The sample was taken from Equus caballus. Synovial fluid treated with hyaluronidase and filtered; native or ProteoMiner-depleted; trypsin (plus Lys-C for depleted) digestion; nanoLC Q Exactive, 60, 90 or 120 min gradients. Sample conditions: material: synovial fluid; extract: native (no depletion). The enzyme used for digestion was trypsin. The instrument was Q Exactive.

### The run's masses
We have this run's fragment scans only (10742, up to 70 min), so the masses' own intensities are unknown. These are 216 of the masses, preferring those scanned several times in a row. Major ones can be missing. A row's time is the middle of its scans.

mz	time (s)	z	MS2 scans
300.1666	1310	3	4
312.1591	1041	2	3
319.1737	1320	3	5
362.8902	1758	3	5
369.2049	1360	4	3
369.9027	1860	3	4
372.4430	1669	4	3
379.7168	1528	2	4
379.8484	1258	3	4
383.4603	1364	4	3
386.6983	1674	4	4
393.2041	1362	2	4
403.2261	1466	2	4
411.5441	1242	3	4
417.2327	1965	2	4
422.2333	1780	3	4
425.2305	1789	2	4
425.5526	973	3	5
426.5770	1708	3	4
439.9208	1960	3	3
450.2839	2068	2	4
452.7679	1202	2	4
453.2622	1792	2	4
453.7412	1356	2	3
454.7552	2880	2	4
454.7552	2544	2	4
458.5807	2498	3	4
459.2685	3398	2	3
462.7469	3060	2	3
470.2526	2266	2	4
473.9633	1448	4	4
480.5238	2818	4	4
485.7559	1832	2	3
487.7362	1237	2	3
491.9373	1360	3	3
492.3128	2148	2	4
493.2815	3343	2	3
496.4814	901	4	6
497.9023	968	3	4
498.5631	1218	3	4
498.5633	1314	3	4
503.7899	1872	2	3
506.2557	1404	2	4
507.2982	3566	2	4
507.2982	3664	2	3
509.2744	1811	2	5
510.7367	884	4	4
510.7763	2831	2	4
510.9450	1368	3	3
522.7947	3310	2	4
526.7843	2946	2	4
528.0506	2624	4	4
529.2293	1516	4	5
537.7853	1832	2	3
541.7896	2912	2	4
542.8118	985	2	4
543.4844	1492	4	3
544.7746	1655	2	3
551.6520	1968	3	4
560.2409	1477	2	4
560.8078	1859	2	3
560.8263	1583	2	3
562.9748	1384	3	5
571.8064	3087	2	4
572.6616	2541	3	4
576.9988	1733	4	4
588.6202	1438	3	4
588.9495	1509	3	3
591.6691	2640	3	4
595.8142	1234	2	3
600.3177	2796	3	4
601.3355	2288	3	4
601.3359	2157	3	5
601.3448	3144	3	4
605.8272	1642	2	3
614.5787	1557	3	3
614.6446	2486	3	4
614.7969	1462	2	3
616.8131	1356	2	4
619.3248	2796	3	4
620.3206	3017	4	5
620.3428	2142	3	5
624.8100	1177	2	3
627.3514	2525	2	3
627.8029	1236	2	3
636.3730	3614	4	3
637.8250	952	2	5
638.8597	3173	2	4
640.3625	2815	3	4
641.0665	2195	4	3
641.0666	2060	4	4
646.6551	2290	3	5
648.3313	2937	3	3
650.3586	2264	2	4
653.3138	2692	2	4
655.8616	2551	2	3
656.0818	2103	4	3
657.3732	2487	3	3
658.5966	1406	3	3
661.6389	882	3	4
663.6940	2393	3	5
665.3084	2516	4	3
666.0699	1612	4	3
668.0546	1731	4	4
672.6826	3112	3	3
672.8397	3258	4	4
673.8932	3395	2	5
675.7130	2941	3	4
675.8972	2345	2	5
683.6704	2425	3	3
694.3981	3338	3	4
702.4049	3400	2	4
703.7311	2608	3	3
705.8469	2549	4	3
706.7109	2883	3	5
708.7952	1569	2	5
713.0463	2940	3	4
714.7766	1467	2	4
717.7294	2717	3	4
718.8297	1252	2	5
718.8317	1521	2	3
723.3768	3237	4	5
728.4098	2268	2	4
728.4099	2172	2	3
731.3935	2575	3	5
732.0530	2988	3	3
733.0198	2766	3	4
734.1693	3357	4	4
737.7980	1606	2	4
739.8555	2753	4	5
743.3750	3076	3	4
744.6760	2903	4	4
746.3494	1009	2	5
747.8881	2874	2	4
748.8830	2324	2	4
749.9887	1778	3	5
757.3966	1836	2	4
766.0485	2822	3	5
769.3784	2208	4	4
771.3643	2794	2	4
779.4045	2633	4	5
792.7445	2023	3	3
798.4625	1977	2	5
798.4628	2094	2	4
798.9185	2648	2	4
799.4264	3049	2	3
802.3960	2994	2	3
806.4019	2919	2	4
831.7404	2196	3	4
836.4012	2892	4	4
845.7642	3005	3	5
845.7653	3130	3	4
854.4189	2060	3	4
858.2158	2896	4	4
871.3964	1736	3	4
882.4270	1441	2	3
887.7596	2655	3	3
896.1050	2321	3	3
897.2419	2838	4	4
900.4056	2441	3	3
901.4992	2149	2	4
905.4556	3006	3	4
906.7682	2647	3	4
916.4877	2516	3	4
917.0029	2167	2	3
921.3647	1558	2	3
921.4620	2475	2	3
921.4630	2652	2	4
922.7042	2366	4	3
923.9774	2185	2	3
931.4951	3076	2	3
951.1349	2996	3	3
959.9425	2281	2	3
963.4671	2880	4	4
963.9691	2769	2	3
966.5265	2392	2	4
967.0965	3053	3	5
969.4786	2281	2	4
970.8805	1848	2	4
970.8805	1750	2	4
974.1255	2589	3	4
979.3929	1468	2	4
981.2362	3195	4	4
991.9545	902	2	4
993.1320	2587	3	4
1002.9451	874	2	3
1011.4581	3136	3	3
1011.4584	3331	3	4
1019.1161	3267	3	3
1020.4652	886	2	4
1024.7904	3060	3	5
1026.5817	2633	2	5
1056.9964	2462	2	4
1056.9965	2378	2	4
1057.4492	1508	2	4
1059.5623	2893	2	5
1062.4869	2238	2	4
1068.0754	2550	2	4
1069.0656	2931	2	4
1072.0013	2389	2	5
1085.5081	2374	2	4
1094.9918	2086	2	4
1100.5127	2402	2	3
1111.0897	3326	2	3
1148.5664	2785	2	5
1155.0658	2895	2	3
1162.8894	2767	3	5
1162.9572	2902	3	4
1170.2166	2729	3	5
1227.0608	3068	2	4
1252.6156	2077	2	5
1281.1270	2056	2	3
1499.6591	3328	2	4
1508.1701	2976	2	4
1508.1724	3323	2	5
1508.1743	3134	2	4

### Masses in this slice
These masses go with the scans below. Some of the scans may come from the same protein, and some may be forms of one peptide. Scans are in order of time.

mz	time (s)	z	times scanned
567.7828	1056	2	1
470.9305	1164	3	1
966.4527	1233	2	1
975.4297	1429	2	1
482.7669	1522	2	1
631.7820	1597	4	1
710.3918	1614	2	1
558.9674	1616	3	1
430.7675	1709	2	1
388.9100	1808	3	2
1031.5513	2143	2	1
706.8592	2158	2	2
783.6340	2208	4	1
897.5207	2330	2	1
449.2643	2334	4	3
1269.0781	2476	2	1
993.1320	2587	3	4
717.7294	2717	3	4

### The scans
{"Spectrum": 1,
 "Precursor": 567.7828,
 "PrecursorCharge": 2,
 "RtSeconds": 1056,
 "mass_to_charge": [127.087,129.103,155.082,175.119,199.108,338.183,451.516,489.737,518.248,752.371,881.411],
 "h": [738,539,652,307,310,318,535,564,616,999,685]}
Ions assigned: GP-CO internal (127.087) | a2 (129.103) | GP internal (155.082) | y1 (175.119) | y2 (338.183) | y7++ (489.737) | y8++ (518.248) | y5 (752.371) | y6 (881.411)
What it could be: {"VGPENDK[Carbamidomethyl]YR": "uncertain, 50%", "VGPEND[Carbamidomethyl]KYR": "outside chance, 25%"}
These differ only in where the modification sits.
Source protein: Fibrinogen gamma chain (FGG, F6W2Y1), if the peptide is right

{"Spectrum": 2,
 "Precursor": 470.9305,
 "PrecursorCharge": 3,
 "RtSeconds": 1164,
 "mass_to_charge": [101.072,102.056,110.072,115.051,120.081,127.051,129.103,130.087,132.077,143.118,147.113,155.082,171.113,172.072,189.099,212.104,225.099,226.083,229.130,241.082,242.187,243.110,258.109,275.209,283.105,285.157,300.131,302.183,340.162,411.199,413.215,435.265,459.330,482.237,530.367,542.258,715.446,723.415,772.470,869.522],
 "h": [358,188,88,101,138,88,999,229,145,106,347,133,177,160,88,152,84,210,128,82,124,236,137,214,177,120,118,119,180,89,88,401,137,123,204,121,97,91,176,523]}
Ions assigned: imm Q (101.072) | imm E (102.056) | y1-H2O (129.103) | y1-NH3 (130.087) | a2 (143.118) | y1 (147.113) | b2 (171.113) | PGG internal (212.104) | GGQ internal (243.110) | y2 (275.209) | b3 (285.157) | GNQ internal (300.131) | PGGQ internal (340.162) | PGGQA internal (411.199) | b4 (413.215) | y9++ (435.265) | y4 (459.330) | PGGQAA internal (482.237) | y5 (530.367) | b5 (542.258) | y7 (715.446) | y8 (772.470) | y9 (869.522)
What it could be: {"LGNQEPGGQAALKK": "secure, 99%"}
Source protein: Serpin family F member 2 (SERPINF2, A0A9L0TER8)

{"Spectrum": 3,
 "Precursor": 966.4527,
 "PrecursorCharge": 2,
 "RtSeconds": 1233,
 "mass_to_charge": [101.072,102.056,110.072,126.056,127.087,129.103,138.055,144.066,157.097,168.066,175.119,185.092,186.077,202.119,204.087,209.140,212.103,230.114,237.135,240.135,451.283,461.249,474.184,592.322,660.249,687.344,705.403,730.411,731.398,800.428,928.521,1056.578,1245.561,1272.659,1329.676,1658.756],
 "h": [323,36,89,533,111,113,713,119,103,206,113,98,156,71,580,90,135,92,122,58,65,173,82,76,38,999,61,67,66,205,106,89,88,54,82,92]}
Ions assigned: a1 (101.072) | imm E (102.056) | y1 (175.119) | a2 (202.119) | b2-H2O (212.103) | b2 (230.114) | y4 (461.249) | b4 (474.184) | b6 (660.249) | y6 (687.344) | y7 (800.428) | y8 (928.521) | y9 (1056.578) | b11 (1245.561) | y11 (1272.659) | y12 (1329.676)
What it could be: {"[Carbamidomethyl]-ATEDEGSEQKIPEATNR": "favoured, 70%"}
Source protein: Antithrombin-III (SERPINC1, A0A9L0S3J2), if the peptide is right

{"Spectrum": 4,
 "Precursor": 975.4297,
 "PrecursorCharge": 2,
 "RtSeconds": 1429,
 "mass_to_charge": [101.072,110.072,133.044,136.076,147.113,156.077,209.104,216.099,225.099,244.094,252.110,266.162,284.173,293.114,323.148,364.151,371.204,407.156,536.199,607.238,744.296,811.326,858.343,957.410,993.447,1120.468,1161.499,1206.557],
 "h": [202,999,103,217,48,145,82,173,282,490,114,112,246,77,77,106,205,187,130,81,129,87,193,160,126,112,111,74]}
Ions assigned: a1 (101.072) | imm H (110.072) | imm C(cam) (133.044) | imm Y (136.076) | y1 (147.113) | AH internal (209.104) | a2 (216.099) | SH internal (225.099) | b2 (244.094) | HN internal (252.110) | y2-H2O (266.162) | y2 (284.173) | YE internal (293.114) | AHN internal (323.148) | YEA internal (364.151) | y3 (371.204) | b3 (407.156) | b4 (536.199) | b5 (607.238) | b6 (744.296) | b7 (858.343) | b8 (957.410) | y8 (993.447) | b9 (1120.468) | y10 (1206.557)
What it could be: {"[Carbamidomethyl]-ADYEAHNVYAC[Carbamidomethyl]EVSHK": "favoured, 75%"}
Source protein: Ig-like domain-containing protein (A0A3Q2LJM7), if the peptide is right

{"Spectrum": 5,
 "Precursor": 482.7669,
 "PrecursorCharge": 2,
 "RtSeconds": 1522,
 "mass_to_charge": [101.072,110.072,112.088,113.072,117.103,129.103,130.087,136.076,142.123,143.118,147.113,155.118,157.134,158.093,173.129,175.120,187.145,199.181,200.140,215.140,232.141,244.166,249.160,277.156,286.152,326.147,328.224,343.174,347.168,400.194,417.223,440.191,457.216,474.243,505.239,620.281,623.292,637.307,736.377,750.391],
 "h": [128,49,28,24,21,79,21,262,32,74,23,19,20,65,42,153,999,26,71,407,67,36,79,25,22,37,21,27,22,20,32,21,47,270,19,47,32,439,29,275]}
Ions assigned: no ion series assigned
What it could be: no confident match

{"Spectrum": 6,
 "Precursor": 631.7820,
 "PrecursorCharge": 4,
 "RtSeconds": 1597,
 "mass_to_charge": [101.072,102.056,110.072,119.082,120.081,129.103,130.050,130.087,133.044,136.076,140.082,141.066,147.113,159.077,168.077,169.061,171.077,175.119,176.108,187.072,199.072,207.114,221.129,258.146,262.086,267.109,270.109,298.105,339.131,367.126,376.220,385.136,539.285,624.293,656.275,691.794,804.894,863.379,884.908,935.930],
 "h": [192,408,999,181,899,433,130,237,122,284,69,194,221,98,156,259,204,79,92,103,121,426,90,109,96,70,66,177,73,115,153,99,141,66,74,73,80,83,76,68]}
Ions assigned: no ion series assigned
What it could be: unidentified

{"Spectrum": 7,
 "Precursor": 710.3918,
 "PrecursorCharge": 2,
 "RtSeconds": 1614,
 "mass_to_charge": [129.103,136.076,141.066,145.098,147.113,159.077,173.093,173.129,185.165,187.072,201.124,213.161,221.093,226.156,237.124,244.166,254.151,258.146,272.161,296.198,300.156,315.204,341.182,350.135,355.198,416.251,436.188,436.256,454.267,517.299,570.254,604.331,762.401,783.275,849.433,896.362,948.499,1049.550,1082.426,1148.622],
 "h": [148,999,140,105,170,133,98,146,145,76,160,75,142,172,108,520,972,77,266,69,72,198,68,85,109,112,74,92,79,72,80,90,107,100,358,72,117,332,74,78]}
Ions assigned: y1-H2O (129.103) | b2-H2O (141.066) | TA-CO internal (145.098) | y1 (147.113) | b2 (159.077) | TA internal (173.093) | VT-CO internal (173.129) | LV-CO internal (185.165) | VT internal (201.124) | LV internal (213.161) | y2-H2O (226.156) | y2 (244.166) | b3-H2O (254.151) | b3 (272.161) | y3 (315.204) | y4 (416.251) | b5-H2O (454.267) | y5 (517.299) | y6 (604.331) | y8 (762.401) | y9 (849.433) | y10 (948.499) | y11 (1049.550) | y12 (1148.622)
What it could be: {"GTLVTVSSASTTAPK": "secure, 99%"}
Source protein: Immunoglobulin heavy constant mu (IGHM, A0A5F5PLA4)

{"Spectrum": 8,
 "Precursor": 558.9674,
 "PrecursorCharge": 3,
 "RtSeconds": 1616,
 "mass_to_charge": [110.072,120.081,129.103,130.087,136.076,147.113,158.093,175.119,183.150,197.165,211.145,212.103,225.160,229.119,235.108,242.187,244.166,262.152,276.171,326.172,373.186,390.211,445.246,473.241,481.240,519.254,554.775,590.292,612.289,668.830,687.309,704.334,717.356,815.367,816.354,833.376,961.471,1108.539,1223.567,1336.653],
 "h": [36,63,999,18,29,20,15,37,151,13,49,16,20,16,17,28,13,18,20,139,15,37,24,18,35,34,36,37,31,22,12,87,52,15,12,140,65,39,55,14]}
Ions assigned: imm F (120.081) | y1-NH3 (158.093) | y1 (175.119) | b2-NH3 (225.160) | b2 (242.187) | y2 (262.152) | PLD internal (326.172) | y3-NH3 (373.186) | y3 (390.211) | PLDF internal (473.241) | y8++ (481.240) | y4 (519.254) | y9++ (554.775) | y5 (590.292) | y10++ (612.289) | y11++ (668.830) | y6-NH3 (687.309) | y6 (704.334) | y12++ (717.356) | y7-H2O (815.367) | y7-NH3 (816.354) | y7 (833.376) | y8 (961.471) | y9 (1108.539) | y10 (1223.567) | y11 (1336.653)
What it could be: {"LKPLDFKENAEQSR": "secure, 99%"}
Source protein: Antithrombin-III (SERPINC1, A0A9L0S3J2)

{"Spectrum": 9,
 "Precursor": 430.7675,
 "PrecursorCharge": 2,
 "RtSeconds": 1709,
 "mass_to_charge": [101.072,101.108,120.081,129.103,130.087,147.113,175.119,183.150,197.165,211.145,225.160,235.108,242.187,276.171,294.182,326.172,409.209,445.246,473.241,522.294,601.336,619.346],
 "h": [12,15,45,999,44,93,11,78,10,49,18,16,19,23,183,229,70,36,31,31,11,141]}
Against scan 8, the neutral mass is about 814.36 Da lighter. The peaks in common include scan 8's b2. Shifted by that mass: that scan's y8 to 147.113 (y1 here), y9 to 294.182 (y2 here), y10 to 409.209 (y3 here), y11 to 522.294 (y4 here).
Ions assigned: imm K (101.108) | imm F (120.081) | y1-H2O (129.103) | y1-NH3 (130.087) | y1 (147.113) | b2-NH3 (225.160) | b2 (242.187) | y2-H2O (276.171) | y2 (294.182) | PLD internal (326.172) | y3 (409.209) | PLDF internal (473.241) | y4 (522.294) | y5-H2O (601.336) | y5 (619.346)
What it could be: {"LKPLDFK": "probable, 95%"}
Source protein: Antithrombin-III (SERPINC1, A0A9L0S3J2)

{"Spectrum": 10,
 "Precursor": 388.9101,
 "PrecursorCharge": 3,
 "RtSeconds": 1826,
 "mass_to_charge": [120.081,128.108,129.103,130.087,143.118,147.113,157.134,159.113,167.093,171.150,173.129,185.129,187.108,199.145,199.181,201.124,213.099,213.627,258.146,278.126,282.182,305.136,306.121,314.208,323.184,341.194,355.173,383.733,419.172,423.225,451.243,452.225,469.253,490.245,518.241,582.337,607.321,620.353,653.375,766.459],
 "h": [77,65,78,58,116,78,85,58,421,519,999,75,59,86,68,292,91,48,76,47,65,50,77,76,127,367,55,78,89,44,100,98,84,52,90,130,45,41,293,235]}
Ions assigned: y1-H2O (129.103) | y1-NH3 (130.087) | y1 (147.113) | a2 (171.150) | b2 (199.145) | SIL internal (314.208) | y2-H2O (323.184) | y2 (341.194) | y6++ (383.733) | y3-H2O (451.243) | y3-NH3 (452.225) | y3 (469.253) | y4 (582.337) | y5 (653.375) | y6 (766.459)
What it could be: {"VVSILAIQH[Carbamidomethyl]K": "probable, 90%"}
Source protein: Immunoglobulin heavy constant mu (IGHM, A0A5F5PLA4)

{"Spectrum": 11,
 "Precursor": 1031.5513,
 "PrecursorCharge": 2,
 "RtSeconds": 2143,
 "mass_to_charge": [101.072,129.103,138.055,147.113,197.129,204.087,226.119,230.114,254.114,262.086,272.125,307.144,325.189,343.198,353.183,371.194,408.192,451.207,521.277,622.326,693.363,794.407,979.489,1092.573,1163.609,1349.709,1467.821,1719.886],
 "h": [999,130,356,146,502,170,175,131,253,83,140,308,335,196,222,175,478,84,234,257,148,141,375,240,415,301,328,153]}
Ions assigned: imm Q (101.072) | y1-H2O (129.103) | y1 (147.113) | b2-H2O (197.129) | QP internal (226.119) | TQ internal (230.114) | PSS-H2O internal (254.114) | TC[Carbamidomethyl] internal (262.086) | PSS internal (272.125) | y2 (307.144) | b3-H2O (325.189) | b3 (343.198) | PSSV internal (371.194) | y3 (408.192) | y4 (521.277) | y5 (622.326) | y6 (693.363) | y7 (794.407) | y9 (979.489) | y10 (1092.573) | y11 (1163.609) | y13 (1349.709) | y17 (1719.886)
What it could be: {"LTQPSSVSVALGQTATITC[Carbamidomethyl]K": "secure, 99%"}
Source protein: Immmunoglobulin lambda light chain variable region (IGL, A0A0A1E993)

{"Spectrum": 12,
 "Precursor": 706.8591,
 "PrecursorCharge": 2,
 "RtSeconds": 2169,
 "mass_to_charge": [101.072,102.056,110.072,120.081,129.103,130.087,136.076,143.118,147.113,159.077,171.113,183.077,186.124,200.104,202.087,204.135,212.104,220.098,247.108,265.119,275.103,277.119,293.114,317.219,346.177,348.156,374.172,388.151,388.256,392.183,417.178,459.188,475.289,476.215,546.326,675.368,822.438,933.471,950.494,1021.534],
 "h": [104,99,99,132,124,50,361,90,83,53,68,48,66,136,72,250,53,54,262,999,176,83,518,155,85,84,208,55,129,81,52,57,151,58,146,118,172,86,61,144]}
Ions assigned: imm Q (101.072) | a1 (102.056) | imm F (120.081) | y1-H2O (129.103) | y1-NH3 (130.087) | imm Y (136.076) | VA-CO internal (143.118) | y1 (147.113) | AS internal (159.077) | VA internal (171.113) | y2-H2O (186.124) | AQ internal (200.104) | y2 (204.135) | a2 (265.119) | b2-H2O (275.103) | FE internal (277.119) | b2 (293.114) | y3 (317.219) | FEA internal (348.156) | b3-H2O (374.172) | y4 (388.256) | b3 (392.183) | y5 (475.289) | AQFE internal (476.215) | y6 (546.326) | y7 (675.368) | y8 (822.438) | y9-NH3 (933.471) | y9 (950.494) | y10 (1021.534)
What it could be: {"EYVAQFEASALGK": "secure, 99%"}
Source protein: Apolipoprotein A-I (APOA1, A0A9L0RR06)

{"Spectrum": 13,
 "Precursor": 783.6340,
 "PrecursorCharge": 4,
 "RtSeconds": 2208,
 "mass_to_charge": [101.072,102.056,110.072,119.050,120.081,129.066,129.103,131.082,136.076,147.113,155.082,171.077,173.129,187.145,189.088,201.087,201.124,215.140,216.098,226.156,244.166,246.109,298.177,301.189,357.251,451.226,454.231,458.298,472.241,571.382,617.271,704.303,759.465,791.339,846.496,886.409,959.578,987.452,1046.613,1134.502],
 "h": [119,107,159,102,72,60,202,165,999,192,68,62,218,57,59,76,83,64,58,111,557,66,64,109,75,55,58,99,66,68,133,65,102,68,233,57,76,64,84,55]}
Ions assigned: imm Q (101.072) | imm E (102.056) | imm H (110.072) | imm F (120.081) | y1-H2O (129.103) | a1 (131.082) | imm Y (136.076) | y1 (147.113) | ST-H2O internal (171.077) | SL-CO internal (173.129) | LT-CO internal (187.145) | ST internal (189.088) | SL internal (201.124) | LT internal (215.140) | NT internal (216.098) | y2-H2O (226.156) | y2 (244.166) | b2 (246.109) | y3 (357.251) | y4 (458.298) | LTEQ internal (472.241) | y5 (571.382) | b5 (617.271) | b6 (704.303) | y7 (759.465) | b7 (791.339) | y8 (846.496) | b8-H2O (886.409) | y9 (959.578) | b9-H2O (987.452) | y10 (1046.613) | b10 (1134.502)
What it could be: {"[Carbamidomethyl]-TSSFHSSLTEQDSKDNTYSLSSTLTLPK": "uncertain, 55%", "TSSFH[Carbamidomethyl]SSLTEQDSKDNTYSLSSTLTLPK": "outside chance, 15%"}
These differ only in where the modification sits.
Source protein: Ig-like domain-containing protein (A0A3Q2LJM7), if the peptide is right

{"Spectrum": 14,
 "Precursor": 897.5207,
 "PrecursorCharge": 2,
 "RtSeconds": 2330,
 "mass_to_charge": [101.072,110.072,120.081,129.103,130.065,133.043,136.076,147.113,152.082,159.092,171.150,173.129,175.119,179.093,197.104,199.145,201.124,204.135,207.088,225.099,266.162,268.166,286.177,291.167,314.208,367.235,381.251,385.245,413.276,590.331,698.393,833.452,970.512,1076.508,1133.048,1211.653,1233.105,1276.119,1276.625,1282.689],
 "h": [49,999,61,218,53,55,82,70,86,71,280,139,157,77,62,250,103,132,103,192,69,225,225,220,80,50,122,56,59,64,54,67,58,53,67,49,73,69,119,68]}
Against scan 10, the neutral mass is about 629.32 Da heavier. Recurring here: that scan's b2 and y1. Moved by the same mass, divided by the ion's charge: that scan's y2 to 970.512 (y8 here), y4 to 1211.653 (y10 here), y5 to 1282.689 (y11 here), y6++ to 698.393 (y12++ here).
Ions assigned: imm Q (101.072) | imm H (110.072) | y1-H2O (129.103) | y1 (147.113) | imm W (159.092) | a2 (171.150) | SI-CO internal (173.129) | b2 (199.145) | SI internal (201.124) | y2 (204.135) | HK internal (266.162) | b3-H2O (268.166) | b3 (286.177) | y3 (291.167) | SIL internal (314.208) | b4-H2O (381.251) | SILA internal (385.245) | VSIL internal (413.276) | y5 (590.331) | y12++ (698.393) | y7 (833.452) | y8 (970.512) | y10 (1211.653) | y11 (1282.689)
What it could be: {"VVSILAIQHKDWLSGK": "secure, 99%"}
Source protein: Immunoglobulin heavy constant mu (IGHM, A0A5F5PLA4)

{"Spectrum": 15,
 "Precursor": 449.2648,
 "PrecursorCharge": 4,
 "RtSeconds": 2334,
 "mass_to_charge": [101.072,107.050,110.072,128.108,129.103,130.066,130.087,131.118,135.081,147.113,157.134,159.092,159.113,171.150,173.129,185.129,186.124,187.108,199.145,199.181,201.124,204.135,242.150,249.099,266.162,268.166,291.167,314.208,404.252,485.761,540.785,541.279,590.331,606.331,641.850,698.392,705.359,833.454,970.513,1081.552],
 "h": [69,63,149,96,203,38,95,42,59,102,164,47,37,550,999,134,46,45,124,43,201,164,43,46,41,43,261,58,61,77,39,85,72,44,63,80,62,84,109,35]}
The same neutral mass as scan 14, at another charge and at about the same time. Shared peaks include that scan's b2, y1, y2, y3, y5, y7, y8 and y12++.
Ions assigned: imm Q (101.072) | imm H (110.072) | y1-H2O (129.103) | y1-NH3 (130.087) | y1 (147.113) | LA-CO internal (157.134) | imm W (159.092) | a2 (171.150) | SI-CO internal (173.129) | LA internal (185.129) | y2-H2O (186.124) | y2-NH3 (187.108) | b2 (199.145) | SI internal (201.124) | y2 (204.135) | IQ internal (242.150) | HK internal (266.162) | b3-H2O (268.166) | y3 (291.167) | SIL internal (314.208) | y4 (404.252) | y8++ (485.761) | y9-H2O++ (540.785) | y9-NH3++ (541.279) | y5 (590.331) | y10++ (606.331) | y11++ (641.850) | y12++ (698.392) | y6 (705.359) | y7 (833.454) | y8 (970.513) | y9-NH3 (1081.552)
What it could be: {"VVSILAIQHKDWLSGK": "secure, 99%"}
Source protein: Immunoglobulin heavy constant mu (IGHM, A0A5F5PLA4)

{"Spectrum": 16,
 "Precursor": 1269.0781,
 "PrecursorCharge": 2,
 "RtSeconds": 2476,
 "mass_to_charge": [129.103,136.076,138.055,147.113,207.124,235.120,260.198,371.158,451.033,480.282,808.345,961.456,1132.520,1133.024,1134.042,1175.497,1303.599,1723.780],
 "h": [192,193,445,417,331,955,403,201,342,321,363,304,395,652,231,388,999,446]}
Ions assigned: y1-H2O (129.103) | imm Y (136.076) | y1 (147.113) | PH-CO internal (207.124) | PH internal (235.120) | y2 (260.198) | b4 (371.158) | y4 (480.282) | y20++ (1132.520) | y20++ isotope (1133.024) | y11 (1303.599) | y14 (1723.780)
What it could be: {"TGDPSGEGLPHWPAFDQNEGYLK + a sodium ion in place of a proton (+21.982 Da) (site open)": "uncertain, 40%"}
Source protein: Carboxylic ester hydrolase (LOC100050685, A0A9L0SFT5), if the peptide is right

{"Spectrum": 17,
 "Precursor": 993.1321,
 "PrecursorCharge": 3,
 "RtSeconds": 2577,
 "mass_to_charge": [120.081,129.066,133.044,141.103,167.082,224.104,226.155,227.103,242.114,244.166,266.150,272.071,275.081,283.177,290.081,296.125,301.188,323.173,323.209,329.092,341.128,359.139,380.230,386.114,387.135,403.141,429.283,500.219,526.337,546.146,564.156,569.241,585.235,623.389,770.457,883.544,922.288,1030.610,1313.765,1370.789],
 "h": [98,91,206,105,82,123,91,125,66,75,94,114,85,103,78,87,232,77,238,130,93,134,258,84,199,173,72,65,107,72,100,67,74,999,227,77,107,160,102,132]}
Ions assigned: imm F (120.081) | imm C(cam) (133.044) | GPS-H2O internal (224.104) | y2-H2O (226.155) | PE internal (227.103) | GPS internal (242.114) | y2 (244.166) | b2-H2O (272.071) | C[Carbamidomethyl]GG internal (275.081) | PK[Carbamidomethyl] internal (283.177) | b2 (290.081) | b3-H2O (329.092) | C[Carbamidomethyl]PT-H2O internal (341.128) | C[Carbamidomethyl]PT internal (359.139) | PPK[Carbamidomethyl] internal (380.230) | b4-H2O (386.114) | C[Carbamidomethyl]PE internal (387.135) | y3 (429.283) | PEC[Carbamidomethyl]L internal (500.219) | y4 (526.337) | b5-H2O (546.146) | b5 (564.156) | PTC[Carbamidomethyl]PE internal (585.235) | y5 (623.389) | y6 (770.457) | y7 (883.544) | b8 (922.288) | y8 (1030.610) | y11 (1313.765) | y12 (1370.789)
What it could be: {"EC[Carbamidomethyl]GGC[Carbamidomethyl]PTC[Carbamidomethyl]PEC[Carbamidomethyl]LSVGPSVFIFPPK[Carbamidomethyl]PK": "outside chance, 30%", "EC[Carbamidomethyl]GGC[Carbamidomethyl]PTC[Carbamidomethyl]PEC[Carbamidomethyl]LSVGPSVFIFPPKPK[Carbamidomethyl]": "outside chance, 10%"}
These differ only in where the modification sits.
Source protein: a variant or close relative of Immunoglobulin heavy constant mu (IGHM, A0A5F5PLA4), if the peptide is right

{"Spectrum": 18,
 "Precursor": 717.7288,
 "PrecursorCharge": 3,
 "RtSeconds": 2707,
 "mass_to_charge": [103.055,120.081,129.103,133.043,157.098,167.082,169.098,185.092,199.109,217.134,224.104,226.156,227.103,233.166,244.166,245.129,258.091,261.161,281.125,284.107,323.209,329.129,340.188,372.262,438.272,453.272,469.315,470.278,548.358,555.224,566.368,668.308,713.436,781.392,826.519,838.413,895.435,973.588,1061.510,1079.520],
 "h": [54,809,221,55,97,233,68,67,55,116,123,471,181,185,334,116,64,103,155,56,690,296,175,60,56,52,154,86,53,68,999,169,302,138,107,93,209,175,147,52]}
Ions assigned: imm F (120.081) | y1-H2O (129.103) | a1 (133.043) | PS-CO internal (157.098) | PS-H2O internal (167.082) | PA internal (169.098) | PS internal (185.092) | PE-CO internal (199.109) | FP-CO internal (217.134) | y2-H2O (226.156) | PE internal (227.103) | FI-CO internal (233.166) | y2 (244.166) | FP internal (245.129) | b2 (258.091) | FI internal (261.161) | PPK internal (323.209) | b3 (329.129) | PEL internal (340.188) | y3 (372.262) | PELL internal (453.272) | y4 (469.315) | FPPK internal (470.278) | b5 (555.224) | y5 (566.368) | b6 (668.308) | y6 (713.436) | b7 (781.392) | y7 (826.519) | b8 (838.413) | b9 (895.435) | y8 (973.588) | b11-H2O (1061.510) | b11 (1079.520)
What it could be: {"C[Carbamidomethyl]PAPELLGGPSVFIFPPKPK": "favoured, 75%"}

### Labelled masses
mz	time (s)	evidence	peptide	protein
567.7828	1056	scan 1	VGPENDK[Carbamidomethyl]YR (only a guess)	FGG, if the peptide is right
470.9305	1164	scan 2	LGNQEPGGQAALKK	SERPINF2
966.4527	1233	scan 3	[Carbamidomethyl]-ATEDEGSEQKIPEATNR (uncertain)	SERPINC1, if the peptide is right
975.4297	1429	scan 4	[Carbamidomethyl]-ADYEAHNVYAC[Carbamidomethyl]EVSHK (uncertain)	Ig-like domain-containing protein (A0A3Q2LJM7), if the peptide is right
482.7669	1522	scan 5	no label	-
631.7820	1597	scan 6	no label	-
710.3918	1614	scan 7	GTLVTVSSASTTAPK	IGHM
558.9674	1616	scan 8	LKPLDFKENAEQSR	SERPINC1
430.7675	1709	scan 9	LKPLDFK	SERPINC1
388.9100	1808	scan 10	VVSILAIQH[Carbamidomethyl]K	IGHM
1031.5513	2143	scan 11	LTQPSSVSVALGQTATITC[Carbamidomethyl]K	IGL
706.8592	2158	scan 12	EYVAQFEASALGK	APOA1
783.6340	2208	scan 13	[Carbamidomethyl]-TSSFHSSLTEQDSKDNTYSLSSTLTLPK (uncertain)	Ig-like domain-containing protein (A0A3Q2LJM7), if the peptide is right
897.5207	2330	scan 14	VVSILAIQHKDWLSGK	IGHM
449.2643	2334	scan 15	VVSILAIQHKDWLSGK	IGHM
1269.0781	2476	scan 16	TGDPSGEGLPHWPAFDQNEGYLK plus a sodium ion in place of a proton (+21.982 Da), site not determined (only a guess)	Carboxylic ester hydrolase (A0A9L0SFT5), if the peptide is right
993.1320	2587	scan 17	EC[Carbamidomethyl]GGC[Carbamidomethyl]PTC[Carbamidomethyl]PEC[Carbamidomethyl]LSVGPSVFIFPPK[Carbamidomethyl]PK (only a guess)	a variant or close relative of IGHM, if the peptide is right
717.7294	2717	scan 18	C[Carbamidomethyl]PAPELLGGPSVFIFPPKPK (uncertain)	-

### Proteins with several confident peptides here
- Scans 7, 10, 14 and 15: 3 peptides of Immunoglobulin heavy constant mu (IGHM, A0A5F5PLA4). These scans cover residues 123-137 and 309-324 of its 525 residues. Scan 17 may belong here too.
- Scans 8 and 9: 2 peptides of Antithrombin-III (SERPINC1, A0A9L0S3J2). These scans cover residues 264-277 of its 524 residues. Scan 3 may belong here too.